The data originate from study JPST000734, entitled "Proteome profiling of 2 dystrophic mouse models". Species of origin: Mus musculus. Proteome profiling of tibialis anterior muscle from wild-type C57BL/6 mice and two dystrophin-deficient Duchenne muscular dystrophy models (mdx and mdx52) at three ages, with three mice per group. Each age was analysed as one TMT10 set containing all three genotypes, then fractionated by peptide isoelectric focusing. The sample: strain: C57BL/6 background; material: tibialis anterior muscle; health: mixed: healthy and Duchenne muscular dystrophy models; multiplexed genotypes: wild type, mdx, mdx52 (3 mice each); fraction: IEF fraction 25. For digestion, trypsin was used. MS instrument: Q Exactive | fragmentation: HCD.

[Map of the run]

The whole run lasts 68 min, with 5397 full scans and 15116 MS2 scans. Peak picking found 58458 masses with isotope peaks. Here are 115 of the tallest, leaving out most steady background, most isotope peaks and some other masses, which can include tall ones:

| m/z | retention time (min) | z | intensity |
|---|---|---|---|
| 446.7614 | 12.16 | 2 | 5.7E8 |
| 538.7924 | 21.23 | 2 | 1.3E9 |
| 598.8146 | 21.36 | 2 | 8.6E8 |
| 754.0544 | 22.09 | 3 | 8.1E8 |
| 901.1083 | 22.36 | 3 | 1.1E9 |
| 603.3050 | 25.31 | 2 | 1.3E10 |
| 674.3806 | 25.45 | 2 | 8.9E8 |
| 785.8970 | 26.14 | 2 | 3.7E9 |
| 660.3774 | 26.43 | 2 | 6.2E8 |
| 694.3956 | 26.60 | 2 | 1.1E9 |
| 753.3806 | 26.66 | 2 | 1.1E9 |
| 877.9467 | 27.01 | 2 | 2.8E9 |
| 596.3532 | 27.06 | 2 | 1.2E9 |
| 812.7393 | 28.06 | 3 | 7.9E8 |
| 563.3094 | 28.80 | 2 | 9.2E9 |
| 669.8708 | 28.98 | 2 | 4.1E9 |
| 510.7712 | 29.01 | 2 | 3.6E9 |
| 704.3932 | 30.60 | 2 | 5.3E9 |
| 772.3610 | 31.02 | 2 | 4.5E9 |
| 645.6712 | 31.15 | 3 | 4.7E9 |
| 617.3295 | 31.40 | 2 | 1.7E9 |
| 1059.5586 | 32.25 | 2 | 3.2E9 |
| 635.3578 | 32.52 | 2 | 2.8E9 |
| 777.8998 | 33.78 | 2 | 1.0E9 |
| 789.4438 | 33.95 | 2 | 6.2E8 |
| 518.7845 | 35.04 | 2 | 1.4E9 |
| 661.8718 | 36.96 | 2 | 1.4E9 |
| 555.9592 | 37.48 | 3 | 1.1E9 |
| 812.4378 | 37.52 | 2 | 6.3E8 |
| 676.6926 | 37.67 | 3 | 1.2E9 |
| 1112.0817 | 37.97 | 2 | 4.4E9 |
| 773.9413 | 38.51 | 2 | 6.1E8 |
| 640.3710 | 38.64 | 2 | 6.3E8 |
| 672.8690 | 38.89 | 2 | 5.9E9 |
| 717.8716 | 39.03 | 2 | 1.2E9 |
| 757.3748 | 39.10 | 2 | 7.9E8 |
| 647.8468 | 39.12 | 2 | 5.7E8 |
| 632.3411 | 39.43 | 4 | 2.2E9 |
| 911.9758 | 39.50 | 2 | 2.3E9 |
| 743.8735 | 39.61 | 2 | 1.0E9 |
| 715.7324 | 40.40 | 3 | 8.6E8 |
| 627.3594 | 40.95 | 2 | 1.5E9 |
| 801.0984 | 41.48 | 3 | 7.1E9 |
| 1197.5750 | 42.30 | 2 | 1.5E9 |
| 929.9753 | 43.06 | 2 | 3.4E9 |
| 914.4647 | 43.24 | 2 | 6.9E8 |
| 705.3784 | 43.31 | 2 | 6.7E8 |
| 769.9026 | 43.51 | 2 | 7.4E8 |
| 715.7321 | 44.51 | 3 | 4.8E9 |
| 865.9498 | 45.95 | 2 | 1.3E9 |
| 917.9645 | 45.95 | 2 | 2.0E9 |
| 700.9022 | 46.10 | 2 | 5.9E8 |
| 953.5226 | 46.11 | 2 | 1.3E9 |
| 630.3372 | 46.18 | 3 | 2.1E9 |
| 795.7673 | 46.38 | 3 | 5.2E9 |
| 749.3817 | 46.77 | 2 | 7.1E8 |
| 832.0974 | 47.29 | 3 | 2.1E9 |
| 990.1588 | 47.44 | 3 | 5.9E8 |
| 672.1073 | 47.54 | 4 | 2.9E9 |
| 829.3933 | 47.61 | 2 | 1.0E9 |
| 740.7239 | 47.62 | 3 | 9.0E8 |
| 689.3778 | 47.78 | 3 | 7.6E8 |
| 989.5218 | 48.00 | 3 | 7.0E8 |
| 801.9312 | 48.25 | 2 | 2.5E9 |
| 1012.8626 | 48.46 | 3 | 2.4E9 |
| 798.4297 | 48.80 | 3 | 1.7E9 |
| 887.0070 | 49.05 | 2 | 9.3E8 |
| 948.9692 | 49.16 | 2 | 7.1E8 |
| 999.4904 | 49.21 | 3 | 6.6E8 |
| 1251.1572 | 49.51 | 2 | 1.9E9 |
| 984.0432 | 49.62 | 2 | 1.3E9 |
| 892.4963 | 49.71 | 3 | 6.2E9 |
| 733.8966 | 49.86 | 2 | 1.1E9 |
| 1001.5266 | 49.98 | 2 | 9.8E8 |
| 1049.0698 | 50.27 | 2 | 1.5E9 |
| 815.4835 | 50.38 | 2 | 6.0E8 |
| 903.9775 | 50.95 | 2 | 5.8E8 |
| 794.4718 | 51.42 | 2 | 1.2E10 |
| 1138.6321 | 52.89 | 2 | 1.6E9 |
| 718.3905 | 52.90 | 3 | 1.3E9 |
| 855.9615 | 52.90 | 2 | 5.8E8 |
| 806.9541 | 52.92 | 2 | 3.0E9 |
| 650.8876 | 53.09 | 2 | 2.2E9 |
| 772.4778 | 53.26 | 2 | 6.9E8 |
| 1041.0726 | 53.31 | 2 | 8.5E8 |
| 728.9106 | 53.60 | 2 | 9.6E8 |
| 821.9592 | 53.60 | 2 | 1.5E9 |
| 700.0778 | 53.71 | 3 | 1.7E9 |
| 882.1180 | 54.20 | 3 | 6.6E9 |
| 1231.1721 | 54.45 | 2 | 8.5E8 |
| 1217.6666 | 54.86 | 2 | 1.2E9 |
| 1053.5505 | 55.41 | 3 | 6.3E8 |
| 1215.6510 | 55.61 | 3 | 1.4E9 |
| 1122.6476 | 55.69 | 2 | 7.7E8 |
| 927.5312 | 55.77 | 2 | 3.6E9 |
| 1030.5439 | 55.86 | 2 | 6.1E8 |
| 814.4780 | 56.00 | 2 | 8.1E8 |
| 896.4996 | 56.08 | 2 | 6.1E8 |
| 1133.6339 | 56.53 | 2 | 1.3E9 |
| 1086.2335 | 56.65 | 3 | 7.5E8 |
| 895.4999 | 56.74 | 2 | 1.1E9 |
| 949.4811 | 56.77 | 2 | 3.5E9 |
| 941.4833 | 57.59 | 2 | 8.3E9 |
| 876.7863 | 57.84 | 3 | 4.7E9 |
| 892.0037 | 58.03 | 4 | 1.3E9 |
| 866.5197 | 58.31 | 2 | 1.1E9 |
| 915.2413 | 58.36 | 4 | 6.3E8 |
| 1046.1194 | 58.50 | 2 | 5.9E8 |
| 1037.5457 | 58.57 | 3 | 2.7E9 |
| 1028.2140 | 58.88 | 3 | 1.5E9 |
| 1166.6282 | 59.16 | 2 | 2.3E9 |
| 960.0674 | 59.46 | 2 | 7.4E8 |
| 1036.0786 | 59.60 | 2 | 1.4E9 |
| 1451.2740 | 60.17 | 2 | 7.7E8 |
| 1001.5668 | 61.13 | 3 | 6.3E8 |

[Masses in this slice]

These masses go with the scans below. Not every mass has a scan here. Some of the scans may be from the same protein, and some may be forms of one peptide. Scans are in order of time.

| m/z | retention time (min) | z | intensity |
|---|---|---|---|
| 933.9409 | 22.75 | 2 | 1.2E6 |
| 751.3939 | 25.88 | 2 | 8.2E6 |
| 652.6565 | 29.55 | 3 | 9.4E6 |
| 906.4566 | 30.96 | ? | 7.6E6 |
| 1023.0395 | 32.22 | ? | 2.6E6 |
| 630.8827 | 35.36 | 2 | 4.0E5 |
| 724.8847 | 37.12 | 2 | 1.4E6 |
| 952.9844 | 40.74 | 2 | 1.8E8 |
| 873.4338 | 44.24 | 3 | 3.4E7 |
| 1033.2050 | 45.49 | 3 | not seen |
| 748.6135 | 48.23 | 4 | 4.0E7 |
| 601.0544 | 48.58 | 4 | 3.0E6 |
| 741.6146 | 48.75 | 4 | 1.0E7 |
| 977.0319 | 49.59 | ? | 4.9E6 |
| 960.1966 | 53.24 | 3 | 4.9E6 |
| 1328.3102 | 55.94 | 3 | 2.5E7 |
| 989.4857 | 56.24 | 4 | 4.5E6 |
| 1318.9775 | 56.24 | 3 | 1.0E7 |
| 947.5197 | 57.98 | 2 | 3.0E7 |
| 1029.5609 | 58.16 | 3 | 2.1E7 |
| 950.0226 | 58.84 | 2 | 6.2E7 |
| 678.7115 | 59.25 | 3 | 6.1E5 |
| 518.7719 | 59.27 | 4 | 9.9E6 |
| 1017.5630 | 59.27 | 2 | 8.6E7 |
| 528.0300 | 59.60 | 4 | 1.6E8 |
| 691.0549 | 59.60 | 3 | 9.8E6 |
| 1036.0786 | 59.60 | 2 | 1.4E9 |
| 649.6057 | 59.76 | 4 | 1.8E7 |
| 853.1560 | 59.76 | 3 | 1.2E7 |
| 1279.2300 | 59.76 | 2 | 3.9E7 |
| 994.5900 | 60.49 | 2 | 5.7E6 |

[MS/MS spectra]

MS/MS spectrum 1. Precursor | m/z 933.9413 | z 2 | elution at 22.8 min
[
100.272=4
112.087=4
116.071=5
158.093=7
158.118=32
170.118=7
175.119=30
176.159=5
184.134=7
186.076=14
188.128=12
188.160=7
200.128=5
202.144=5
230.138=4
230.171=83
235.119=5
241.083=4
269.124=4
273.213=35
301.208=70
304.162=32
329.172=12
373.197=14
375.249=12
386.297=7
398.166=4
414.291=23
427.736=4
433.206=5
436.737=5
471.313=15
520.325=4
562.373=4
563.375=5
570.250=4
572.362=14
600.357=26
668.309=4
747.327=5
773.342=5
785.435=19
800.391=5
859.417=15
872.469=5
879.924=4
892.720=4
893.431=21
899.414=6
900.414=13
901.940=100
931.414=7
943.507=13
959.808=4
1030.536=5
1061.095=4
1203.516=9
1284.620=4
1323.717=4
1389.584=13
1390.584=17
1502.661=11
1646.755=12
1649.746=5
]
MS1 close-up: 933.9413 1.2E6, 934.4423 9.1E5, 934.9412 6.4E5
Interpreted peaks: y1 +R at 175.119 | y2 +E at 304.162 | y3 +E at 433.206 | b1 +[+229.1629]-A at 301.208 | b2 +L at 414.291 | b3 +G at 471.313 | b4 +E at 600.357 | b6 +AN at 785.435 | b7 +S at 872.469 | b8 +A at 943.507 | b9 +S at 1030.536 | y1-NH3 at 158.093 | y6-CH4SO at 773.342 | y8-CH4SO at 931.414 | y13-CH4SO at 1389.584 | a1 at 273.213 | a2 at 386.297 | a4 at 572.362 | prec-CH4SO^2 at 901.940 | imm. R-NH3 at 112.087 | tag ion at 230.171 | y13-CH4SO+i at 1390.584
Rank 1: [+229.1629]-ALGEANSASM[+15.9949]QEEER
ID confidence: 99%

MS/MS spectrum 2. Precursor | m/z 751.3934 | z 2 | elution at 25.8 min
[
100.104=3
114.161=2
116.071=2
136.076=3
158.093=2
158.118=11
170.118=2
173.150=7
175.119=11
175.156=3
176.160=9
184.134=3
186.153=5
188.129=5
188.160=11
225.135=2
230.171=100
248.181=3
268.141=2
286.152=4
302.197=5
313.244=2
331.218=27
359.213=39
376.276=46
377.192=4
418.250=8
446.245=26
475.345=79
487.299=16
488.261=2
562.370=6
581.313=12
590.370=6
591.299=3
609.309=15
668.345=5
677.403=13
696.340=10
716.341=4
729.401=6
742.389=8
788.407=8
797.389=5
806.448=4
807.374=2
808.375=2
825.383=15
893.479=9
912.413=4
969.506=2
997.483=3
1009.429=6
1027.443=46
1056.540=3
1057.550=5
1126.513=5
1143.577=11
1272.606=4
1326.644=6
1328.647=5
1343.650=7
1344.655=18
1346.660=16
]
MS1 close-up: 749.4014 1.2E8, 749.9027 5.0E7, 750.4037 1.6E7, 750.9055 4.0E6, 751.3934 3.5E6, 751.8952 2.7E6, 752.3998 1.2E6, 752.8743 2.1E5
Interpreted peaks: y1 +K[+229.1629] at 376.276 | y2 +V at 475.345 | y3 +D at 590.370 | y4 +S at 677.403 | y5 +E at 806.448 | y6 +S at 893.479 | y7 +Y at 1056.540 | y8 +S at 1143.577 | b1 +[+229.1629]-E at 359.213 | b2 +S at 446.245 | b3 +Y at 609.309 | b4 +S at 696.340 | b5 +E at 825.383 | b6 +S at 912.413 | b7 +D at 1027.443 | b8 +V at 1126.513 | b3-H2O at 591.299 | b5-H2O at 807.374 | b7-H2O at 1009.429 | a1 at 331.218 | a2 at 418.250 | a3 at 581.313 | a4 at 668.345 | a5 at 797.389 | prec-H2O^2 at 742.389 | imm. Y at 136.076 | tag ion at 230.171 | b5-H2O+i at 808.375
Rank 1: [+229.1629]-ESYSESDVK[+229.1629]
ID confidence: 99%

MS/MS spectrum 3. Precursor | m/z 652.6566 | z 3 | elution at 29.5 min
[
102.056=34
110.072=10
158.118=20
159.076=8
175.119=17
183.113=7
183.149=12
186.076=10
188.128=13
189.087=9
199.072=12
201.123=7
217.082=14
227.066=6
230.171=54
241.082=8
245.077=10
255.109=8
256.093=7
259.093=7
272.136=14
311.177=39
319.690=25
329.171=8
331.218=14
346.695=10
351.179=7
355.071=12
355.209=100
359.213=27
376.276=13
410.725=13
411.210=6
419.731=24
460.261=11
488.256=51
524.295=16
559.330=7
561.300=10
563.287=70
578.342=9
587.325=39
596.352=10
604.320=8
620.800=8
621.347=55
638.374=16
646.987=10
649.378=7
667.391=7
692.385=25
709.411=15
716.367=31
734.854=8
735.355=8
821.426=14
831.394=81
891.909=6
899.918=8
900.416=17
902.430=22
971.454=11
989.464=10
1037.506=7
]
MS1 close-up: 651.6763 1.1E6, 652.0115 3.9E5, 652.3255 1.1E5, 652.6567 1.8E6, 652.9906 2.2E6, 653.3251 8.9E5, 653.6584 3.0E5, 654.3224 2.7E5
Interpreted peaks: no assignments
Rank 1: no peptide assigned

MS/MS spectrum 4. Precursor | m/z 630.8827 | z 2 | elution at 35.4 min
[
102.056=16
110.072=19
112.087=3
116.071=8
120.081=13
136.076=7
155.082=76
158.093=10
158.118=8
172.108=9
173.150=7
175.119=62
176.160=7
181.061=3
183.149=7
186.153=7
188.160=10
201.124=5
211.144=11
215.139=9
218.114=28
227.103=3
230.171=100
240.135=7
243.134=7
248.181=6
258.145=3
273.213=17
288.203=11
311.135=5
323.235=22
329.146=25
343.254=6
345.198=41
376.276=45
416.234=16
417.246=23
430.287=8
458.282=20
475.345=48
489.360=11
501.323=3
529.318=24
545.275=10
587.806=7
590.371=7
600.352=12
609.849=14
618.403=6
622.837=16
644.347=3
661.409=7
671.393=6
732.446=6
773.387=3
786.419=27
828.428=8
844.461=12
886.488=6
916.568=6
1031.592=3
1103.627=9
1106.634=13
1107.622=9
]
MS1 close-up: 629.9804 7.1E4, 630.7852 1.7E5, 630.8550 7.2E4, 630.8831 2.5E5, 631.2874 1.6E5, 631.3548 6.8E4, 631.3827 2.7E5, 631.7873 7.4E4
Interpreted peaks: y1 +K[+229.1629] at 376.276 | y2 +V at 475.345 | y3 +D at 590.371 | y4 +A at 661.409 | y5 +A at 732.446 | y7 +LA at 916.568 | b1 +[+229.1629]-D at 345.198 | b2 +L at 458.282 | b3 +A at 529.318 | b4 +A at 600.352 | b5 +A at 671.393 | b6 +D at 786.419 | a2 at 430.287 | a3 at 501.323 | internal AAAD at 329.146 | tag ion at 230.171
Rank 1: [+229.1629]-DLAAADVK[+229.1629]
ID confidence: 99%

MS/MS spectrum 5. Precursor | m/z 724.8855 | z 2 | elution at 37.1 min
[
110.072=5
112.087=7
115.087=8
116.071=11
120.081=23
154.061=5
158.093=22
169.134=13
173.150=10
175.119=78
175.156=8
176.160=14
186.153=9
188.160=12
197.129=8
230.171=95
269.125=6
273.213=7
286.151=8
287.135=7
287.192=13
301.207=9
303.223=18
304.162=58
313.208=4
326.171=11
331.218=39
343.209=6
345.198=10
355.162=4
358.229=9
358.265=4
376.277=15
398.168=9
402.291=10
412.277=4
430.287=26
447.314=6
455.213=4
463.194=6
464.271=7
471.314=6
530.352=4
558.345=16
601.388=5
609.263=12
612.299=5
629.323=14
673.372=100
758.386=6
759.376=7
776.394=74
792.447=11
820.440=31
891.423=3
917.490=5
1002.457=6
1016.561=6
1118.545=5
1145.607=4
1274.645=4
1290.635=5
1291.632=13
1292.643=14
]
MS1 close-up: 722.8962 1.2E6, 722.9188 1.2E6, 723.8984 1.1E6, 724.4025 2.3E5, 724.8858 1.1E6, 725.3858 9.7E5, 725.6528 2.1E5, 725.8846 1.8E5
Interpreted peaks: y1 +R at 175.119 | y2 +E at 304.162 | y5 +PVE at 629.323 | y6 +F at 776.394 | y7 +D at 891.423 | y9 +VQ at 1118.545 | b1 +[+229.1629]-T at 331.218 | b2 +V at 430.287 | b3 +Q at 558.345 | b4 +D at 673.372 | b5 +F at 820.440 | b6 +P at 917.490 | b7 +V at 1016.561 | b8 +E at 1145.607 | b9 +E at 1274.645 | y1-NH3 at 158.093 | y2-H2O at 286.151 | y2-NH3 at 287.135 | y5-NH3 at 612.299 | y6-H2O at 758.386 | y8-NH3 at 1002.457 | b2-H2O at 412.277 | a1 at 303.223 | a2 at 402.291 | a3 at 530.352 | a5 at 792.447 | internal PV-CO at 169.134 | internal PV at 197.129 | internal PVE at 326.171 | internal PVEE at 455.213 | imm. R-NH3 at 112.087 | imm. F at 120.081 | tag ion at 230.171
Rank 1: [+229.1629]-TVQDFPVEER
ID confidence: 99%

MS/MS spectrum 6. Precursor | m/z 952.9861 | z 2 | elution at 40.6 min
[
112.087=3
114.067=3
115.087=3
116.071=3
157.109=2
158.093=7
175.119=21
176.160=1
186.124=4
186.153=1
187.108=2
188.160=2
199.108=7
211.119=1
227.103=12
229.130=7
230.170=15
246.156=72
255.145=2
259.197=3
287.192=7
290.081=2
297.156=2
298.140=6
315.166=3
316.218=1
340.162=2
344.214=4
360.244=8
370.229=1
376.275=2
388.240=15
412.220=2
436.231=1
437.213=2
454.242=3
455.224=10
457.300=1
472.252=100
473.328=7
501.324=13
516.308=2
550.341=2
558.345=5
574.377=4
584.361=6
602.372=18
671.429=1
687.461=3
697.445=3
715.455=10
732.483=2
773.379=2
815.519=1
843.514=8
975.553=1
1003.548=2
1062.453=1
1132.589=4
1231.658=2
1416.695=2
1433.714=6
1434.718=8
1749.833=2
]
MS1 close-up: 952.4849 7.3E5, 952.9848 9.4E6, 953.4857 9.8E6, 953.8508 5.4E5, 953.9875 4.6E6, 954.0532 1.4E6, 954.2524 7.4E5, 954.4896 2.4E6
Interpreted peaks: y1 +R at 175.119 | y2 +A at 246.156 | y4 +PE at 472.252 | y7 +VSD at 773.379 | y9 +C[+57.0215]E at 1062.453 | b1 +[+229.1629]-G at 287.192 | b2 +T at 388.240 | b3 +L at 501.324 | b4 +T at 602.372 | b5 +L at 715.455 | b6 +Q at 843.514 | b7 +C[+57.0215] at 1003.548 | b8 +E at 1132.589 | b9 +V at 1231.658 | b11 +SD at 1433.714 | y1-H2O at 157.109 | y1-NH3 at 158.093 | y2-NH3 at 229.130 | y4-H2O at 454.242 | y4-NH3 at 455.224 | b2-H2O at 370.229 | b4-H2O at 584.361 | b5-H2O at 697.445 | b11-NH3 at 1416.695 | a1 at 259.197 | a2 at 360.244 | a3 at 473.328 | a4 at 574.377 | a5 at 687.461 | a6 at 815.519 | a7 at 975.553 | internal VS at 187.108 | internal PE-CO at 199.108 | internal PE at 227.103 | internal C[+57.0215]E at 290.081 | internal PEA at 298.140 | imm. R-NH3 at 112.087 | tag ion at 230.170 | b11+i at 1434.718
Rank 1: [+229.1629]-GTLTLQC[+57.0215]EVSDPEAR
ID confidence: 99%

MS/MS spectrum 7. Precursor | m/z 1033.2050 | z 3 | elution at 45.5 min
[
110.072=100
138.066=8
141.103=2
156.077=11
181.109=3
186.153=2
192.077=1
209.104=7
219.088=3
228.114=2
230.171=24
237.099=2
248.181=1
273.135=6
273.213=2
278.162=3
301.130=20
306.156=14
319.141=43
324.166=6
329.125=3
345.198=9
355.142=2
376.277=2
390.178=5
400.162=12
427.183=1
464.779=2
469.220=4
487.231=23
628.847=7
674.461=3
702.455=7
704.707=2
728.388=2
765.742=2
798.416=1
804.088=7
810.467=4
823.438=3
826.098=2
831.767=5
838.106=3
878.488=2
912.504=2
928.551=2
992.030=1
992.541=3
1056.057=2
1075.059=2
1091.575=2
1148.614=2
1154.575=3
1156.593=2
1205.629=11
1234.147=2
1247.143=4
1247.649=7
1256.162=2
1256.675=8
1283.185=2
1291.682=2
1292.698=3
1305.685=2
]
Interpreted peaks: y2 +HY at 319.141 | y3 +A at 390.178 | y4 +P at 487.231 | b1 +[+229.1629]-D at 345.198 | b2 +K[+229.1629] at 702.455 | b4 +PE at 928.551 | b4^2 at 464.779 | b7^2 +NVD at 628.847 | b11^2 at 878.488 | b14^2 +PEE at 1056.057 | b15^2 +A at 1091.575 | b17^2 +LD at 1205.629 | b18^2 +T at 1256.162 | b19^2 +V at 1305.685 | y2-H2O at 301.130 | y4-H2O at 469.220 | b18-H2O^2 at 1247.143 | b18-NH3^2 at 1247.649 | a2 at 674.461 | internal AH-CO at 181.109 | internal AH at 209.104 | internal PAH at 306.156 | internal PEEA at 427.183 | imm. H at 110.072 | tag ion at 230.171
Rank 1: [+229.1629]-DK[+229.1629]PENVDITREPEEALDTVPAHY as its M+1 isotope
ID confidence: 99%

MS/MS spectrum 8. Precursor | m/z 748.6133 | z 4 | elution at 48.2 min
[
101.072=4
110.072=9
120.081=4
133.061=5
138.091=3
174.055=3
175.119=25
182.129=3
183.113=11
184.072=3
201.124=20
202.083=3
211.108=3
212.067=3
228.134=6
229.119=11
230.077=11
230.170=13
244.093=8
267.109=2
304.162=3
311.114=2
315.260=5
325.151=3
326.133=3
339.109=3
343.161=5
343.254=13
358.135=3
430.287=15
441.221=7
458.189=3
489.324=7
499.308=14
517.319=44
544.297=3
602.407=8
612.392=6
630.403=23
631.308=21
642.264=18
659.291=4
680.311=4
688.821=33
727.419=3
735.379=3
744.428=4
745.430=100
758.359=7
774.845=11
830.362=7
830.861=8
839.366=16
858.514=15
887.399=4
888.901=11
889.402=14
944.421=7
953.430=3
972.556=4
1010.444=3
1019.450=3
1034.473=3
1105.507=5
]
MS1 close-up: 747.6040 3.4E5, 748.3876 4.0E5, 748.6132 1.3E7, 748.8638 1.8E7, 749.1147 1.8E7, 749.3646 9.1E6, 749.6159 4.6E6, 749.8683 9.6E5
Interpreted peaks: y1 +R at 175.119 | y2 +E at 304.162 | y3 +H at 441.221 | y4 +W[+31.9898] at 659.291 | y5 +V at 758.359 | y6 +E at 887.399 | y7 +F at 1034.473 | y8 +A at 1105.507 | y9^2 +R at 631.308 | y10^2 +D at 688.821 | y12^2 +GD at 774.845 | y13^2 +E at 839.366 | y14^2 +V at 888.901 | y16^2 +DQ at 1010.444 | b1 +[+229.1629]-L at 343.254 | b2 +S at 430.287 | b3 +S at 517.319 | b4 +I at 630.403 | b5 +D at 745.430 | b6 +L at 858.514 | b7 +N at 972.556 | y4-NH3 at 642.264 | y10-NH3^2 at 680.311 | y13-H2O^2 at 830.362 | y13-NH3^2 at 830.861 | y15-NH3^2 at 944.421 | b3-H2O at 499.308 | b4-H2O at 612.392 | b5-H2O at 727.419 | a1 at 315.260 | a3 at 489.324 | a4 at 602.407 | internal SI-H2O at 183.113 | internal SI at 201.124 | internal ND-CO at 202.083 | internal LN at 228.134 | internal ID at 229.119 | internal ND at 230.077 | internal DQ at 244.093 | internal HE at 267.109 | internal DLN at 343.161 | internal NDQ at 358.135 | internal DLND at 458.189 | imm. Q at 101.072 | imm. H at 110.072 | imm. F at 120.081 | tag ion at 230.170 | y14^2+i at 889.402
Rank 1: [+229.1629]-LSSIDLNDQVEGDDRAFEVW[+31.9898]HER
ID confidence: 90%

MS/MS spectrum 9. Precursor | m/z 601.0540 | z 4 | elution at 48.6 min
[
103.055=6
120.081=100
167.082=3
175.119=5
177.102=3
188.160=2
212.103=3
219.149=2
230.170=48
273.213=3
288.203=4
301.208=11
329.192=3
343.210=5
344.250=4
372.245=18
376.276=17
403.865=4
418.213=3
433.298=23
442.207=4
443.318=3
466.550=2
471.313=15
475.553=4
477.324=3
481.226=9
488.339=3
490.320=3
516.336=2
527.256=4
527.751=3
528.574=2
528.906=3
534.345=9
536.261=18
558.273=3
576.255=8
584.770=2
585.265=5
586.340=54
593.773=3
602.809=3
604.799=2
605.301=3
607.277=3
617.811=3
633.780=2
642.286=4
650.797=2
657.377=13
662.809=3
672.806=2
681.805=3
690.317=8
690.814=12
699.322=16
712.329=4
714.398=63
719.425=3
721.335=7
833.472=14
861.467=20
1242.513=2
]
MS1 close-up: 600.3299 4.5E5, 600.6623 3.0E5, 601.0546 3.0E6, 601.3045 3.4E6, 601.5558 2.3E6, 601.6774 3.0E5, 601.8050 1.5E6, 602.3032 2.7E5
Interpreted peaks: y1 +K[+229.1629] at 376.276 | y2 +G at 433.298 | y3 +T at 534.345 | y5 +GQ at 719.425 | y10^2 at 672.806 | y11^2 +P at 721.335 | b1 +[+229.1629]-A at 301.208 | b2 +A at 372.245 | b3 +V at 471.313 | b4 +D at 586.340 | b5 +A at 657.377 | b6 +G at 714.398 | b7 +F at 861.467 | y3-H2O at 516.336 | y9-NH3^2 at 607.277 | y11-H2O^2 at 712.329 | a1 at 273.213 | a2 at 344.250 | a3 at 443.318 | a7 at 833.472 | internal PN at 212.103 | imm. F at 120.081 | tag ion at 230.170
Rank 1: [+229.1629]-AAVDAGFVPNDMQVGQTGK[+229.1629] plus a calcium ion in place of two protons (+37.947 Da), site not determined
ID confidence: 90%

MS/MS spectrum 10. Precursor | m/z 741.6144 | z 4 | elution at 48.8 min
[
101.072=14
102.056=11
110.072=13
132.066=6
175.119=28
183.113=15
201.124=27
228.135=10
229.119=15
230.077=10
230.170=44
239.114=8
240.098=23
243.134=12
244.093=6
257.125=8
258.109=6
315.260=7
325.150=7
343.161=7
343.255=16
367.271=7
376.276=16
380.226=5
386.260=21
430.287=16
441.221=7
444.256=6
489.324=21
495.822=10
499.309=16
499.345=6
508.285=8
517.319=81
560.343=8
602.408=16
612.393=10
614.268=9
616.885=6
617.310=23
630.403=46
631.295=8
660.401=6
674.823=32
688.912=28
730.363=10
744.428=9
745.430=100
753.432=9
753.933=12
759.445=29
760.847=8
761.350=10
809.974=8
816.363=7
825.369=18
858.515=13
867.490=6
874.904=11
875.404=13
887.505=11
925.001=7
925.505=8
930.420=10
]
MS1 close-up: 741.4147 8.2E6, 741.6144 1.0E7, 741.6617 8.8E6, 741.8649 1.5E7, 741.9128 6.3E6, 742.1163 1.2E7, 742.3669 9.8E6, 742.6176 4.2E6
Relative to scan 8, the neutral mass is about 28.00 Da lighter. The peaks in common include scan 8's b1, b2, b3, b4, b5, b6, y1 and y3. Moved by the same mass, divided by the ion's charge: scan 8's y4 to 631.295, y5 to 730.363, y9^2 to 617.310, y10^2 to 674.823, y12^2 to 760.847.
Interpreted peaks: y1 +R at 175.119 | y3 +HE at 441.221 | y4 +W[+3.9949] at 631.295 | y5 +V at 730.363 | y9^2 at 617.310 | y10^2 +D at 674.823 | y12^2 +GD at 760.847 | y13^2 +E at 825.369 | y14^2 +V at 874.904 | b1 +[+229.1629]-L at 343.255 | b2 +S at 430.287 | b3 +S at 517.319 | b4 +I at 630.403 | b5 +D at 745.430 | b6 +L at 858.515 | y4-NH3 at 614.268 | y15-NH3^2 at 930.420 | b3-H2O at 499.309 | b4-H2O at 612.393 | a1 at 315.260 | a3 at 489.324 | a4 at 602.408 | internal SI-H2O at 183.113 | internal SI at 201.124 | internal LN at 228.135 | internal ID at 229.119 | internal ND at 230.077 | internal DQ at 244.093 | internal DLN at 343.161 | imm. Q at 101.072 | imm. E at 102.056 | imm. H at 110.072 | tag ion at 230.170 | y12^2+i at 761.350 | y14^2+i at 875.404
Rank 1: [+229.1629]-LSSIDLNDQVEGDDRAFEVW[+3.9949]HER
ID confidence: 90%

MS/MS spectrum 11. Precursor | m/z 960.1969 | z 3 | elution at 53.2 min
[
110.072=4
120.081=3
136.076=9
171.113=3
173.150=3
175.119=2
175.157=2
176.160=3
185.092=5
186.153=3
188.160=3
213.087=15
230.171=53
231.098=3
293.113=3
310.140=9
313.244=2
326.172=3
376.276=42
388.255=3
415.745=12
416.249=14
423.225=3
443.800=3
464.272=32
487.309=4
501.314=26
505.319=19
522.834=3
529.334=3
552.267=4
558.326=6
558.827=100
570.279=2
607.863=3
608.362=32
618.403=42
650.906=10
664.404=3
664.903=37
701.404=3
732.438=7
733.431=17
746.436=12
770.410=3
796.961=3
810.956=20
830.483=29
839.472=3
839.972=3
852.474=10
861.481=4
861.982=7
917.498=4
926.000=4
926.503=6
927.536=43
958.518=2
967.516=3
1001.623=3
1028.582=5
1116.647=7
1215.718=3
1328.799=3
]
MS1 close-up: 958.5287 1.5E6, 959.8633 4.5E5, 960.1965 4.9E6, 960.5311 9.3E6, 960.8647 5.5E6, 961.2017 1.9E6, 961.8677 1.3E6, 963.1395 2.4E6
Interpreted peaks: y1 +K[+229.1629] at 376.276 | y2 +E at 505.319 | y3 +L at 618.403 | y4 +D at 733.431 | y5 +P at 830.483 | y5^2 at 415.745 | y6 +P at 927.536 | y6^2 at 464.272 | y7 +T at 1028.582 | b1 +[+229.1629]-W at 416.249 | b2 +L at 529.334 | b3^2 +K[+229.1629] at 443.800 | b4 +D at 1001.623 | b4^2 at 501.314 | b5 +D at 1116.647 | b5^2 at 558.827 | b6 +V at 1215.718 | b6^2 at 608.362 | b7 +L at 1328.799 | b7^2 at 664.903 | b8^2 +Y at 746.436 | b9^2 +E at 810.956 | b10^2 +T at 861.481 | b11^2 +E at 926.000 | y2-H2O at 487.309 | b10-H2O^2 at 852.474 | b12-H2O^2 at 967.516 | a1 at 388.255 | internal PD-CO at 185.092 | internal PD at 213.087 | internal ET at 231.098 | internal YE at 293.113 | internal PPD at 310.140 | internal PDL at 326.172 | internal PPDL at 423.225 | internal PPDLE at 552.267 | internal LK[+229.1629]DD at 701.404 | imm. Y at 136.076 | tag ion at 230.171 | b10^2+i at 861.982 | b11^2+i at 926.503
Rank 1: [+229.1629]-WLK[+229.1629]DDVLYETETPPDLEK[+229.1629]
ID confidence: 99%

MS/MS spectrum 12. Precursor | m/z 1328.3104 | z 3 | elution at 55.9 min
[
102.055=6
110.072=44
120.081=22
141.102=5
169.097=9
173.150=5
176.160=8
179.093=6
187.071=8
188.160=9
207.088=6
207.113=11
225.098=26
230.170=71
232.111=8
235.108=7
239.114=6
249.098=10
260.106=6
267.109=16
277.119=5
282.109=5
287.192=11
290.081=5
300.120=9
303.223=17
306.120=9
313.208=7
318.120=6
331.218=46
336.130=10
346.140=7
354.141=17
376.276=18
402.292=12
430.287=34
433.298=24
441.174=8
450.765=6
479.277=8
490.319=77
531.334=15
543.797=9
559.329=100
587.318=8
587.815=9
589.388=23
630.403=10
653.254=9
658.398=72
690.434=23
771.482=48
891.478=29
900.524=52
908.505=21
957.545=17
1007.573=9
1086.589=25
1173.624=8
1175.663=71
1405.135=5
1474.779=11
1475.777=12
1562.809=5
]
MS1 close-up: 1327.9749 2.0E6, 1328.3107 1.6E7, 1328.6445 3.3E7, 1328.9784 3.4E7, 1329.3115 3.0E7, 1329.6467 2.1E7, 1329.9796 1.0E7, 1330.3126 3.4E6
Interpreted peaks: y1 +K[+229.1629] at 376.276 | y2 +G at 433.298 | y3 +G at 490.319 | y4 +V at 589.388 | y5 +T at 690.434 | y6 +W[+31.9898] at 908.505 | y7 +V at 1007.573 | y9 +PA at 1175.663 | y12 +PSD at 1474.779 | b1 +[+229.1629]-T at 331.218 | b2 +V at 430.287 | b3 +E at 559.329 | b4 +V at 658.398 | b5 +L at 771.482 | b6 +E at 900.524 | b7 +G at 957.545 | b8 +E at 1086.589 | b9 +S at 1173.624 | y6-NH3 at 891.478 | a1 at 303.223 | a2 at 402.292 | a3 at 531.334 | a4 at 630.403 | internal PA-CO at 141.102 | internal PA at 169.097 | internal EG at 187.071 | internal SH-H2O at 207.088 | internal SF-CO at 207.113 | internal SH at 225.098 | internal C[+57.0215]V-CO at 232.111 | internal SF at 235.108 | internal HE-CO at 239.114 | internal HE-H2O at 249.098 | internal C[+57.0215]V at 260.106 | internal HE at 267.109 | internal FE at 277.119 | internal PSD-H2O at 282.109 | internal EC[+57.0215] at 290.081 | internal PSD at 300.120 | internal SHE-H2O at 336.130 | internal SHE at 354.141 | internal SHES at 441.174 | imm. E at 102.055 | imm. H at 110.072 | imm. F at 120.081 | tag ion at 230.170 | y12+i at 1475.777
Rank 1: [+229.1629]-TVEVLEGESC[+57.0215]SFEC[+57.0215]VLSHESPSDPAVW[+31.9898]TVGGK[+229.1629]
ID confidence: 90%

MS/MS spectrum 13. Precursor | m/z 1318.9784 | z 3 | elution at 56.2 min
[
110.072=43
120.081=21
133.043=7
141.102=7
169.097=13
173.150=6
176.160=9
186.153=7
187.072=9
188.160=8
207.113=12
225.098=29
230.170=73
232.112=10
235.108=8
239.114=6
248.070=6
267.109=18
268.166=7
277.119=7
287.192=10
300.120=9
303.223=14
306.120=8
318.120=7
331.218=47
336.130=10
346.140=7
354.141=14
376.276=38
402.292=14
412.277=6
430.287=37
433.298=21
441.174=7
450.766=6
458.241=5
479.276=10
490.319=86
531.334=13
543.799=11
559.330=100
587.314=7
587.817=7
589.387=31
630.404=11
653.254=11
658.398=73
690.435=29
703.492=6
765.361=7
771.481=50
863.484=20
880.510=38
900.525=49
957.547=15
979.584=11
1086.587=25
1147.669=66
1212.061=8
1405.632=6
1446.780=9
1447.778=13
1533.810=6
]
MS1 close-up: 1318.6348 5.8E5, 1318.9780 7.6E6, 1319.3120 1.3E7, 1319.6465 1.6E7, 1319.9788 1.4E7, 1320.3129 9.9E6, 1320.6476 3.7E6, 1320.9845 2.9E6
Relative to scan 12, the neutral mass is about 28.00 Da lighter. The peaks in common include scan 12's b6, b7, b8, y1, y2, y3, y4 and y5. Shifted by that mass: that scan's y6 to 880.510, y7 to 979.584, y9 to 1147.669, y12 to 1446.780.
Interpreted peaks: y1 +K[+229.1629] at 376.276 | y2 +G at 433.298 | y3 +G at 490.319 | y4 +V at 589.387 | y5 +T at 690.435 | y6 +W[+3.9949] at 880.510 | y7 +V at 979.584 | y9 +PA at 1147.669 | y12 +PSD at 1446.780 | y13 +S at 1533.810 | b1 +[+229.1629]-T at 331.218 | b2 +V at 430.287 | b3 +E at 559.330 | b4 +V at 658.398 | b5 +L at 771.481 | b6 +E at 900.525 | b7 +G at 957.547 | b8 +E at 1086.587 | y6-NH3 at 863.484 | b2-H2O at 412.277 | a1 at 303.223 | a2 at 402.292 | a3 at 531.334 | a4 at 630.404 | internal PA-CO at 141.102 | internal PA at 169.097 | internal EG at 187.072 | internal SF-CO at 207.113 | internal SH at 225.098 | internal SF at 235.108 | internal HE-CO at 239.114 | internal SC[+57.0215] at 248.070 | internal HE at 267.109 | internal PAV at 268.166 | internal FE at 277.119 | internal PSD at 300.120 | internal SHE-H2O at 336.130 | internal SHE at 354.141 | internal SHES at 441.174 | internal PAVW[+3.9949] at 458.241 | imm. H at 110.072 | imm. F at 120.081 | imm. C(cam) at 133.043 | tag ion at 230.170 | y12+i at 1447.778
Rank 1: [+229.1629]-TVEVLEGESC[+57.0215]SFEC[+57.0215]VLSHESPSDPAVW[+3.9949]TVGGK[+229.1629]
ID confidence: 90%

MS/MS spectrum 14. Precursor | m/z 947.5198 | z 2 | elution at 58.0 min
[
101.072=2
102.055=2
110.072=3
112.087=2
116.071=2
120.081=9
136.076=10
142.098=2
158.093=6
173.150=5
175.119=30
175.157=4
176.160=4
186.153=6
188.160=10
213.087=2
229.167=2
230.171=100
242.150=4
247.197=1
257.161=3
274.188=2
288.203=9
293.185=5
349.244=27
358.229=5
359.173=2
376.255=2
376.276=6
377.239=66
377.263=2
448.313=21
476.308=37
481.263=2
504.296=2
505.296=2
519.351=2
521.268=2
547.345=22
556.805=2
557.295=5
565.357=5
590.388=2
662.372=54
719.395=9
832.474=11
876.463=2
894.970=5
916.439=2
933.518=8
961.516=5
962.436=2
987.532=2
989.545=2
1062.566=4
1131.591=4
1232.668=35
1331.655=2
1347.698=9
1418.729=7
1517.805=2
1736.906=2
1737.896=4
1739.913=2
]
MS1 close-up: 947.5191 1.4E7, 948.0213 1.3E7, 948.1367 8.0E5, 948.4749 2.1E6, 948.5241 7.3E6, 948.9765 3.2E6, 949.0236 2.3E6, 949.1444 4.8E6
Interpreted peaks: y1 +R at 175.119 | y2 +V at 274.188 | y4 +MV at 504.296 | y8 at 933.518 | y11 +GIE at 1232.668 | y12 +N[+0.9840] at 1347.698 | y13 +A at 1418.729 | y14 +V at 1517.805 | b1 +[+229.1629]-F at 377.239 | b2 +V at 476.308 | b3 +A at 547.345 | b4 +N[+0.9840] at 662.372 | b5 +G at 719.395 | b6 +I at 832.474 | b7 +E at 961.516 | b8 +T at 1062.566 | y1-NH3 at 158.093 | y2-NH3 at 257.161 | b9-H2O at 1131.591 | a1 at 349.244 | a2 at 448.313 | a3 at 519.351 | internal IQ at 242.150 | internal QMV at 359.173 | imm. Q at 101.072 | imm. E at 102.055 | imm. R-NH3 at 112.087 | imm. F at 120.081 | tag ion at 230.171
Rank 1: [+229.1629]-FVAN[+0.9840]GIETSIQMVVR
ID confidence: 99%

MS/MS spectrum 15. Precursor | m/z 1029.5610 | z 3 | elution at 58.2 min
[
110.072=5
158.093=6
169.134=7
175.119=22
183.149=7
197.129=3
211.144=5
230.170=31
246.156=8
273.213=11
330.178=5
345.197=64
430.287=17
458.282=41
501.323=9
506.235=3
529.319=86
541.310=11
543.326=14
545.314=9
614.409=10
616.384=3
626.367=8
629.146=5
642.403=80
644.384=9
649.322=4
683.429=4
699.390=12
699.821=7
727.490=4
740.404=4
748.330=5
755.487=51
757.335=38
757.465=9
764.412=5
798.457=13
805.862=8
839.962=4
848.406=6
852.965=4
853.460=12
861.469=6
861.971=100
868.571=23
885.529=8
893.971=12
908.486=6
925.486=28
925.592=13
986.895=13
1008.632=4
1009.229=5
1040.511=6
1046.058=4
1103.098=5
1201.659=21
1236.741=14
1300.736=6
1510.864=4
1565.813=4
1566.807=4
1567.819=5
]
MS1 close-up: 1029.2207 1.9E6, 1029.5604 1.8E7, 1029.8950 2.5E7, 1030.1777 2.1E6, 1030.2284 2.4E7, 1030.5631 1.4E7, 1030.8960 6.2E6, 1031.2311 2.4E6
Interpreted peaks: y1 +R at 175.119 | y2 +A at 246.156 | y5 +PVT at 543.326 | y14^2 at 893.971 | y21^3 at 853.460 | b1 +[+229.1629]-D at 345.197 | b2 +L at 458.282 | b3 +A at 529.319 | b4 +I at 642.403 | b5 +L at 755.487 | b6 +L at 868.571 | b7 +G at 925.592 | b10 +M[+15.9949]LD at 1300.736 | y1-NH3 at 158.093 | y3-NH3 at 330.178 | y6-CH4SO at 626.367 | y7-CH4SO at 740.404 | y9-CH4SO at 925.486 | y10-CH4SO at 1040.511 | y14-CH4SO^2 at 861.971 | b8-CH4SO at 1008.632 | b10-CH4SO at 1236.741 | a2 at 430.287 | a3 at 501.323 | a4 at 614.409 | a5 at 727.490 | internal PV-CO at 169.134 | internal PV at 197.129 | internal PVEK[+229.1629] at 683.429 | internal PVEK[+229.1629]D at 798.457 | tag ion at 230.170
Rank 1: [+229.1629]-DLAILLGM[+15.9949]LDPVEK[+229.1629]DANNM[+15.9949]PVTAR
ID confidence: 90%

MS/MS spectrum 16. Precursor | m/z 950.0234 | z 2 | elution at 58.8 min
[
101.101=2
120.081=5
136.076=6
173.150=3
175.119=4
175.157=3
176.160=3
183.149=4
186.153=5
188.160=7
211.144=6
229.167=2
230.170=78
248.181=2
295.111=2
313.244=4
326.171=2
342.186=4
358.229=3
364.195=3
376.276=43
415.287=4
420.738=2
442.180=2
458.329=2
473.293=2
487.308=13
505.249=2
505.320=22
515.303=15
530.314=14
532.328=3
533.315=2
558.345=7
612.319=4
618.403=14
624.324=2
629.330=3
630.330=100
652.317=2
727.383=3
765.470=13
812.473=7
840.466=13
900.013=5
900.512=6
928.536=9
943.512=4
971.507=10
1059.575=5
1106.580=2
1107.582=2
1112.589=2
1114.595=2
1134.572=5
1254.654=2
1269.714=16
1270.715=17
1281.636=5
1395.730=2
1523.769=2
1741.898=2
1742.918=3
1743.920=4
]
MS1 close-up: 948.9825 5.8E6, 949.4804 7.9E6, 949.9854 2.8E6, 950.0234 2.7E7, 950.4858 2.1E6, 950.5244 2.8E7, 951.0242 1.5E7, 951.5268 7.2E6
Interpreted peaks: y1 +K[+229.1629] at 376.276 | y2 +E at 505.320 | y3 +I at 618.403 | y4 +F at 765.470 | y5 +Y at 928.536 | y6 +M at 1059.575 | y8 +PL at 1269.714 | b2 +[+229.1629]-GK[+100.0160] at 515.303 | b3 +D at 630.330 | b4 +P at 727.383 | b5 +L at 840.466 | b5^2 at 420.738 | b6 +M at 971.507 | b7 +Y at 1134.572 | b8 +F at 1281.636 | b10 +IE at 1523.769 | b3-H2O at 612.319 | a2 at 487.308 | a5 at 812.473 | a6 at 943.512 | a7 at 1106.580 | internal PL-CO at 183.149 | internal PL at 211.144 | internal MY at 295.111 | internal DPL at 326.171 | internal PLM at 342.186 | internal MYF at 442.180 | internal PLMY at 505.249 | internal PLMYF at 652.317 | imm. F at 120.081 | imm. Y at 136.076 | tag ion at 230.170 | a7+i at 1107.582 | y8+i at 1270.715
Rank 1: [+229.1629]-GK[+100.0160]DPLMYFIEK[+229.1629]
ID confidence: 90%

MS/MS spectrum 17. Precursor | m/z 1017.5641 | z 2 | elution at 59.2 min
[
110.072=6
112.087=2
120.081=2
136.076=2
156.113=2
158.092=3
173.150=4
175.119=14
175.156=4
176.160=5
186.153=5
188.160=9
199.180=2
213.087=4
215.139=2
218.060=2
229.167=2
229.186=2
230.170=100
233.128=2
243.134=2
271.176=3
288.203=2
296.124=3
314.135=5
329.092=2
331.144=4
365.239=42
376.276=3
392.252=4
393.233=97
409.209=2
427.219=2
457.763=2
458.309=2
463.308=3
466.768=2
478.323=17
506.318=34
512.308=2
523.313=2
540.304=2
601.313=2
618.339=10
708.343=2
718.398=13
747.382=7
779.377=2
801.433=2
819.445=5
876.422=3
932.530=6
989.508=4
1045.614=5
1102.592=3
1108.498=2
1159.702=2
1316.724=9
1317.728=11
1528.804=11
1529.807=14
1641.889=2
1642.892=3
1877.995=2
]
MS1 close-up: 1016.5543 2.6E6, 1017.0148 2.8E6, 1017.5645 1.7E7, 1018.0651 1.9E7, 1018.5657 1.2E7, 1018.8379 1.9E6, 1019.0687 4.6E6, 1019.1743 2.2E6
Interpreted peaks: y1 +R at 175.119 | y2 +L at 288.203 | y4 +GL at 458.309 | y5 +C[+57.0215] at 618.339 | y6 +E at 747.382 | y7 +E at 876.422 | y8 +L at 989.508 | y9 +L at 1102.592 | y11 +TL at 1316.724 | y13 +PD at 1528.804 | y14 +L at 1641.889 | b1 +[+229.1629]-Y at 393.233 | b2 +L at 506.318 | b4 +PD at 718.398 | b5 +T at 819.445 | b6 +L at 932.530 | b7 +L at 1045.614 | y1-NH3 at 158.092 | y2-NH3 at 271.176 | y5-NH3 at 601.313 | b5-H2O at 801.433 | a1 at 365.239 | a2 at 478.323 | internal PD at 213.087 | internal TL at 215.139 | internal C[+57.0215]G at 218.060 | internal LE at 243.134 | internal PDT-H2O at 296.124 | internal PDT at 314.135 | internal C[+57.0215]GL at 331.144 | internal LPDT at 427.219 | internal PDTLL at 540.304 | imm. R-NH3 at 112.087 | imm. Y at 136.076 | tag ion at 230.170 | y11+i at 1317.728 | y13+i at 1529.807 | y14+i at 1642.892
Rank 1: [+229.1629]-YLPDTLLLEEC[+57.0215]GLLR
ID confidence: 99%

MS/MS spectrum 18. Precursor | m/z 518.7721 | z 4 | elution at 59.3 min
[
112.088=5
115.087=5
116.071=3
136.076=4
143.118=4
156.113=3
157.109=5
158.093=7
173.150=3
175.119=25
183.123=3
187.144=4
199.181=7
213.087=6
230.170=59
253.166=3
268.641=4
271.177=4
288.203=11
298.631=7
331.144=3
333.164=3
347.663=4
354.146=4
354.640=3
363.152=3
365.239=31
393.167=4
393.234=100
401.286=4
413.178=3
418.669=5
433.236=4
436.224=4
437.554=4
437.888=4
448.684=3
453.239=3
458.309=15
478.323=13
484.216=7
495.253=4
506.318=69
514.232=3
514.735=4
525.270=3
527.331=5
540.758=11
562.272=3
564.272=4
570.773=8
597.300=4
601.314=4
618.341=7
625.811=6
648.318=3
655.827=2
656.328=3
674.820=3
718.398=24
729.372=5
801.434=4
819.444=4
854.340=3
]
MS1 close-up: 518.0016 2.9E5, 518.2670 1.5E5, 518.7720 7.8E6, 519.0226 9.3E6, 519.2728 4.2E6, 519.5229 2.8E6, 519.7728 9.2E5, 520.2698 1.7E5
Against scan 17, the neutral mass is about 37.95 Da heavier. Shared peaks include that scan's b1, b2, b4, b5, y1, y2, y4 and y5.
Interpreted peaks: y1 +R at 175.119 | y2 +L at 288.203 | y3 +L at 401.286 | y4 +G at 458.309 | y5 +C[+57.0215] at 618.341 | y6^2 +E[+37.9469] at 393.167 | y8^2 +LE at 514.232 | y9^2 +L at 570.773 | b1 +[+229.1629]-Y at 393.234 | b2 +L at 506.318 | b4 +PD at 718.398 | b5 +T at 819.444 | y1-H2O at 157.109 | y1-NH3 at 158.093 | y2-NH3 at 271.177 | y5-NH3 at 601.314 | y7-H2O^2 at 448.684 | b5-H2O at 801.434 | a1 at 365.239 | a2 at 478.323 | internal PD at 213.087 | internal C[+57.0215]GL at 331.144 | imm. R-NH3 at 112.088 | imm. Y at 136.076 | tag ion at 230.170 | y8^2+i at 514.735
Rank 1: [+229.1629]-YLPDTLLLEEC[+57.0215]GLLR plus a calcium ion in place of two protons (+37.947 Da), site not determined
ID confidence: 90%

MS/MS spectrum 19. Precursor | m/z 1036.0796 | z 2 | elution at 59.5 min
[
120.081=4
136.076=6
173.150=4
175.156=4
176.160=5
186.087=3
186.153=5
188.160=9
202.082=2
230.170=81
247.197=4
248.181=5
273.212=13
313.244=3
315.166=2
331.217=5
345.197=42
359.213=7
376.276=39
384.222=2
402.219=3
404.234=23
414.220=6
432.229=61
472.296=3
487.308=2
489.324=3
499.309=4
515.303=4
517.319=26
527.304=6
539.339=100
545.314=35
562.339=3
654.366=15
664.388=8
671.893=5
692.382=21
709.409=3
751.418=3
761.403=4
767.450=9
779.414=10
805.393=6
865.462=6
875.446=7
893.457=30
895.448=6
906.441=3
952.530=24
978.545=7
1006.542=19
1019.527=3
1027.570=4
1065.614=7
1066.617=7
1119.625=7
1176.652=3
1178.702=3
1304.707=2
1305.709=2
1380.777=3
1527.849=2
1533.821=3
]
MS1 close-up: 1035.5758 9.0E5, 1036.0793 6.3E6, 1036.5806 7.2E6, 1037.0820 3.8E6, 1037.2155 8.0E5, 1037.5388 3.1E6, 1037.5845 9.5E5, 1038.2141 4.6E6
Interpreted peaks: y1 +K[+229.1629] at 376.276 | y2 +Y at 539.339 | y3 +D at 654.366 | y4 +L at 767.450 | y6 +GQ at 952.530 | y7 +I at 1065.614 | y8 +L at 1178.702 | b1 +[+229.1629]-D at 345.197 | b2 +S at 432.229 | b3 +I at 545.314 | b4 +F at 692.382 | b5 +S at 779.414 | b6 +N at 893.457 | b7 +L at 1006.542 | b8 +I at 1119.625 | b9 +G at 1176.652 | b10 +Q at 1304.707 | b2-H2O at 414.220 | b3-H2O at 527.304 | b5-H2O at 761.403 | b6-H2O at 875.446 | a2 at 404.234 | a3 at 517.319 | a4 at 664.388 | a5 at 751.418 | a6 at 865.462 | a7 at 978.545 | prec-NH3^2 at 1027.570 | internal GQ at 186.087 | internal SN at 202.082 | internal SNL at 315.166 | imm. F at 120.081 | imm. Y at 136.076 | tag ion at 230.170 | y7+i at 1066.617 | b10+i at 1305.709
Rank 1: [+229.1629]-DSIFSNLIGQLDYK[+229.1629]
ID confidence: 99%

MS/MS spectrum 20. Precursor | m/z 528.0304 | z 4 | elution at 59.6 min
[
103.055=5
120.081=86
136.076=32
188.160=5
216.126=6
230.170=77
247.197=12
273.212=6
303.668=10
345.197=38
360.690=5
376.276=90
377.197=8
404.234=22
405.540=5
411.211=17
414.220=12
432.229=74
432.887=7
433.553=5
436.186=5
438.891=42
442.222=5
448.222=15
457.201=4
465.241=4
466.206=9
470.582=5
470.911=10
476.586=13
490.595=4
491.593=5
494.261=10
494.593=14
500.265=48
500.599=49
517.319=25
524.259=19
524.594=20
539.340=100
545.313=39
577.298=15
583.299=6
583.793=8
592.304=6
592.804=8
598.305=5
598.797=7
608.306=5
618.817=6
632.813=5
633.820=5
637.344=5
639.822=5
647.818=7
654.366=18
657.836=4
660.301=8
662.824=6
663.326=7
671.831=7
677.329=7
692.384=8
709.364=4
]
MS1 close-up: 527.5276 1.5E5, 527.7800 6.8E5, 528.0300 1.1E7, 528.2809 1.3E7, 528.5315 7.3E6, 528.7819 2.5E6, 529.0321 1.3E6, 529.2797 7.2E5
Interpreted peaks: y1 +K[+229.1629] at 376.276 | y2 +Y at 539.340 | y10^2 at 709.364 | b1 +[+229.1629]-D at 345.197 | b2 +S at 432.229 | b3 +I at 545.313 | b4 +F at 692.384 | b2-H2O at 414.220 | a2 at 404.234 | a3 at 517.319 | imm. F at 120.081 | imm. Y at 136.076 | tag ion at 230.170
Rank 1: [+229.1629]-DSIFSNLIGQLDYK[+229.1629] + a calcium ion in place of two protons (+37.947 Da) (site open)
ID confidence: 40%

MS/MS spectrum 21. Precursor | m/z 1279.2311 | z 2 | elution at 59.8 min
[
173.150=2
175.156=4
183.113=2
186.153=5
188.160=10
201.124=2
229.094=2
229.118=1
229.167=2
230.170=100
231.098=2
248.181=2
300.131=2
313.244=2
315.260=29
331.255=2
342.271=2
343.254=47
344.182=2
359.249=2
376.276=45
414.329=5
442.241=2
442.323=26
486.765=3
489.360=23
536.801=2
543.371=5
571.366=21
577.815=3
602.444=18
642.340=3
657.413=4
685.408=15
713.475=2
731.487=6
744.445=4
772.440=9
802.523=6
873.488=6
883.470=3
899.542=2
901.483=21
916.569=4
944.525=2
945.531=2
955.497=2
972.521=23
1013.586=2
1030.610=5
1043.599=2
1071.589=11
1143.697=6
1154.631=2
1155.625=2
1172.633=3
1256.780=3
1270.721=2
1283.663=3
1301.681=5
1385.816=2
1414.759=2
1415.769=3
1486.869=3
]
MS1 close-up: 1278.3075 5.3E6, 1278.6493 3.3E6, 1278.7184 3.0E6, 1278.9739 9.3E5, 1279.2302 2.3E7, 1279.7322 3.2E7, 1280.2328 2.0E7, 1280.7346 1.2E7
Interpreted peaks: y1 +K[+229.1629] at 376.276 | y2 +L at 489.360 | y3 +L at 602.444 | y4 +E at 731.487 | y5 +A at 802.523 | y6 +N at 916.569 | y7 +N at 1030.610 | y8 +L at 1143.697 | y9 +I at 1256.780 | y10 +E at 1385.816 | y11 +T at 1486.869 | b1 +[+229.1629]-I at 343.254 | b2 +V at 442.323 | b3 +E at 571.366 | b4 +N at 685.408 | b5 +S at 772.440 | b6 +E at 901.483 | b7 +A at 972.521 | b8 +V at 1071.589 | b9 +T at 1172.633 | b10 +E at 1301.681 | b11 +I at 1414.759 | y1-NH3 at 359.249 | y4-H2O at 713.475 | y6-NH3 at 899.542 | y7-NH3 at 1013.586 | b6-H2O at 883.470 | b7-NH3 at 955.497 | b9-H2O at 1154.631 | b10-H2O at 1283.663 | a1 at 315.260 | a2 at 414.329 | a3 at 543.371 | a4 at 657.413 | a5 at 744.445 | a6 at 873.488 | a7 at 944.525 | a8 at 1043.599 | prec-NH3^2 at 1270.721 | internal VT-H2O at 183.113 | internal VT at 201.124 | internal NN at 229.094 | internal VE at 229.118 | internal TE at 231.098 | internal NNA at 300.131 | internal TEI at 344.182 | tag ion at 230.170 | a7+i at 945.531 | b9-H2O+i at 1155.625 | b11+i at 1415.769
Rank 1: [+229.1629]-IVENSEAVTEILNNAELLK[+229.1629]
ID confidence: 99%

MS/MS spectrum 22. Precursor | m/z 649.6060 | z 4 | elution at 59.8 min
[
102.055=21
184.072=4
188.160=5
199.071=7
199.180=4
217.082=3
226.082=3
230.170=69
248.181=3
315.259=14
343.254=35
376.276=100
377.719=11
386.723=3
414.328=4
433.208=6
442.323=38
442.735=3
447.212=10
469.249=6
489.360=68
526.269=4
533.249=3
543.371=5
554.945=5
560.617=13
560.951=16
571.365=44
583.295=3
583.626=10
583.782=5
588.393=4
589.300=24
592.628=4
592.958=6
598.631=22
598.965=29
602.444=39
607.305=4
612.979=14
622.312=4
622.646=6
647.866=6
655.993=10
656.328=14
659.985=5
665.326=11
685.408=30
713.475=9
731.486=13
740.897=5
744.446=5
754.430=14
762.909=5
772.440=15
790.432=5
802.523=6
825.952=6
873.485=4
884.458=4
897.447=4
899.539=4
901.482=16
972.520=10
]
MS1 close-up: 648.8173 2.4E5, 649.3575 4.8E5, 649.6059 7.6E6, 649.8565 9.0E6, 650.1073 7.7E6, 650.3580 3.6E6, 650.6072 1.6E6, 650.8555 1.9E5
Against scan 21, the neutral mass is about 37.95 Da heavier. Recurring here: that scan's b5, b6, b7, y1, y2, y3, y4 and y5.
Interpreted peaks: y1 +K[+229.1629] at 376.276 | y2 +L at 489.360 | y3 +L at 602.444 | y4 +E at 731.486 | y5 +A at 802.523 | y11^2 at 762.909 | b1 +[+229.1629]-I at 343.254 | b2 +V at 442.323 | b3 +E at 571.365 | b4 +N at 685.408 | b5 +S at 772.440 | b6 +E at 901.482 | b7 +A at 972.520 | y4-H2O at 713.475 | y6-NH3 at 899.539 | b5-H2O at 754.430 | b6-NH3 at 884.458 | a1 at 315.259 | a2 at 414.328 | a3 at 543.371 | a5 at 744.446 | a6 at 873.485 | internal SE-H2O at 199.071 | internal SE at 217.082 | imm. E at 102.055 | tag ion at 230.170
Rank 1: [+229.1629]-IVENSEAVTEILNNAELLK[+229.1629] with a calcium ion in place of two protons (+37.947 Da); the site is not settled
ID confidence: 90%

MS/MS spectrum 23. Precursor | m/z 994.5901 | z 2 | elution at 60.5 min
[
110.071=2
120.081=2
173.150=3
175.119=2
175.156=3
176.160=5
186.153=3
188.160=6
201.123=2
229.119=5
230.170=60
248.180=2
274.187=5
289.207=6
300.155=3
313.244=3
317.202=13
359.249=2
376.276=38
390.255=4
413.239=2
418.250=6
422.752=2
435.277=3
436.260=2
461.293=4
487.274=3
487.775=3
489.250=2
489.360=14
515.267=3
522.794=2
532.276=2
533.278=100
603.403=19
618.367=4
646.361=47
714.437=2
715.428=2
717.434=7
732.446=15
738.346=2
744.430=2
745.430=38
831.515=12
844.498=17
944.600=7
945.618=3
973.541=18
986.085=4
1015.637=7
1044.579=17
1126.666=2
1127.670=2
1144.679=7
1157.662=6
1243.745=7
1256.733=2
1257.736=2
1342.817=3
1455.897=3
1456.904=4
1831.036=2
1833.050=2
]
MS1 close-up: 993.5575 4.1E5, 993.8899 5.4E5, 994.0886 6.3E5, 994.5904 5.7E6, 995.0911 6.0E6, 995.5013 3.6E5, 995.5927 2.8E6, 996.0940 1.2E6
Interpreted peaks: y1 +K[+229.1629] at 376.276 | y2 +L at 489.360 | y3 +N at 603.403 | y4 +E at 732.446 | y5 +V at 831.515 | y6 +I at 944.600 | y7 +A at 1015.637 | y8 +E at 1144.679 | y9 +V at 1243.745 | y10 +V at 1342.817 | y11 +L at 1455.897 | b1 +[+229.1629]-S at 317.202 | b2 +T at 418.250 | b3 +D at 533.278 | b4 +L at 646.361 | b5 +V at 745.430 | b6 +V at 844.498 | b7 +E at 973.541 | b8 +A at 1044.579 | b9 +I at 1157.662 | b10 +V at 1256.733 | y1-NH3 at 359.249 | y4-H2O at 714.437 | y8-H2O at 1126.666 | b3-H2O at 515.267 | a1 at 289.207 | a2 at 390.255 | a4 at 618.367 | a5 at 717.434 | internal DL-CO at 201.123 | internal DL at 229.119 | internal VEA at 300.155 | internal VEAI at 413.239 | tag ion at 230.170 | y8-H2O+i at 1127.670 | b10+i at 1257.736 | y11+i at 1456.904
Rank 1: [+229.1629]-STDLVVEAIVENLK[+229.1629]
ID confidence: 99%

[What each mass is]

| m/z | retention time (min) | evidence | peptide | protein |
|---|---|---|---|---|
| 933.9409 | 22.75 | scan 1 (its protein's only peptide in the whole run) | [+229.1629]-ALGEANSASM[+15.9949]QEEER | Nek3 (rests on one peptide) |
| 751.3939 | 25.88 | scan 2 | [+229.1629]-ESYSESDVK[+229.1629] | Obscn |
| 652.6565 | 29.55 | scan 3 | unknown | - |
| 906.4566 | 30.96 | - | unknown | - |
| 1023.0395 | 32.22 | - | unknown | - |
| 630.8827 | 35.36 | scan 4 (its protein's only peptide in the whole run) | [+229.1629]-DLAAADVK[+229.1629] | Sytl2 (rests on one peptide) |
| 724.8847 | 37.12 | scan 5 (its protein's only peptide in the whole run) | [+229.1629]-TVQDFPVEER | Ankrd9 (rests on one peptide) |
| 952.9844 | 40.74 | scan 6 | [+229.1629]-GTLTLQC[+57.0215]EVSDPEAR | Obscn |
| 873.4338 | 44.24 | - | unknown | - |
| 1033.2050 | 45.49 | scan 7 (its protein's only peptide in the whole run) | [+229.1629]-DK[+229.1629]PENVDITREPEEALDTVPAHY as its M+1 isotope | Pfkfb1 (rests on one peptide) |
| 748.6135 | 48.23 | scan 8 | [+229.1629]-LSSIDLNDQVEGDDRAFEVW[+31.9898]HER | Obscn |
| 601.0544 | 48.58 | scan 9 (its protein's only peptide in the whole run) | [+229.1629]-AAVDAGFVPNDMQVGQTGK[+229.1629] with a calcium ion in place of two protons (+37.947 Da); the site is not settled | Etfa (rests on one peptide) |
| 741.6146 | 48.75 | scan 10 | [+229.1629]-LSSIDLNDQVEGDDRAFEVW[+3.9949]HER | Obscn |
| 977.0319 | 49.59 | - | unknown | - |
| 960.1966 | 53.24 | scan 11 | [+229.1629]-WLK[+229.1629]DDVLYETETPPDLEK[+229.1629] | Myom2 |
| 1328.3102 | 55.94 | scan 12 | [+229.1629]-TVEVLEGESC[+57.0215]SFEC[+57.0215]VLSHESPSDPAVW[+31.9898]TVGGK[+229.1629] | Obscn |
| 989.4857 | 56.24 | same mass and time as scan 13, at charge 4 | [+229.1629]-TVEVLEGESC[+57.0215]SFEC[+57.0215]VLSHESPSDPAVW[+3.9949]TVGGK[+229.1629] | Obscn |
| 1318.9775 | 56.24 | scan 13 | [+229.1629]-TVEVLEGESC[+57.0215]SFEC[+57.0215]VLSHESPSDPAVW[+3.9949]TVGGK[+229.1629] | Obscn |
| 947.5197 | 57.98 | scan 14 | [+229.1629]-FVAN[+0.9840]GIETSIQMVVR | Obscn |
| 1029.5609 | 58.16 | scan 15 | [+229.1629]-DLAILLGM[+15.9949]LDPVEK[+229.1629]DANNM[+15.9949]PVTAR | a variant or close relative of Prdx6 |
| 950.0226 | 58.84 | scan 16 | [+229.1629]-GK[+100.0160]DPLMYFIEK[+229.1629] | Myom2 |
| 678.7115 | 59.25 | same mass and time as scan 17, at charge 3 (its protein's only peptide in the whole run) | [+229.1629]-YLPDTLLLEEC[+57.0215]GLLR | Comt (rests on one peptide) |
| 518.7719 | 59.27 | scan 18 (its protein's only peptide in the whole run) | [+229.1629]-YLPDTLLLEEC[+57.0215]GLLR, carrying a calcium ion in place of two protons (+37.947 Da) at an undetermined site | Comt (rests on one peptide) |
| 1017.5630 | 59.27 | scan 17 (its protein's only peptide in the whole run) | [+229.1629]-YLPDTLLLEEC[+57.0215]GLLR | Comt (rests on one peptide) |
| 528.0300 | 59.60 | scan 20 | [+229.1629]-DSIFSNLIGQLDYK[+229.1629] and a calcium ion in place of two protons (+37.947 Da), position not fixed by the fragments (only a guess) | Hadha, if the peptide is right |
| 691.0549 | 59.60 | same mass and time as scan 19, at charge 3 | [+229.1629]-DSIFSNLIGQLDYK[+229.1629] | Hadha |
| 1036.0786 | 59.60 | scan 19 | [+229.1629]-DSIFSNLIGQLDYK[+229.1629] | Hadha |
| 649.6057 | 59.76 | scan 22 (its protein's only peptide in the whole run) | [+229.1629]-IVENSEAVTEILNNAELLK[+229.1629] and a calcium ion in place of two protons (+37.947 Da), position not fixed by the fragments | Psmd5 (rests on one peptide) |
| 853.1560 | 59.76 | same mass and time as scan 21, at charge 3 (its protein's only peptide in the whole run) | [+229.1629]-IVENSEAVTEILNNAELLK[+229.1629] | Psmd5 (rests on one peptide) |
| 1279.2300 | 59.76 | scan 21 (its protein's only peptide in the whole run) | [+229.1629]-IVENSEAVTEILNNAELLK[+229.1629] | Psmd5 (rests on one peptide) |
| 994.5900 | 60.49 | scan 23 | [+229.1629]-STDLVVEAIVENLK[+229.1629] | Hadh |

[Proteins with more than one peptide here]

- Scans 2, 6, 8, 10, 12, 13 and 14: 5 peptides of Obscurin (Obscn, A2AAJ9). These scans cover residues 682-696, 3094-3108, 3176-3207, 6902-6924 and 8679-8687 of its 8886 residues.
- Scans 11 and 16: 2 peptides of Myomesin 2 (Myom2, Q14BI5). These scans cover residues 538-548 and 1163-1180 of its 1463 residues.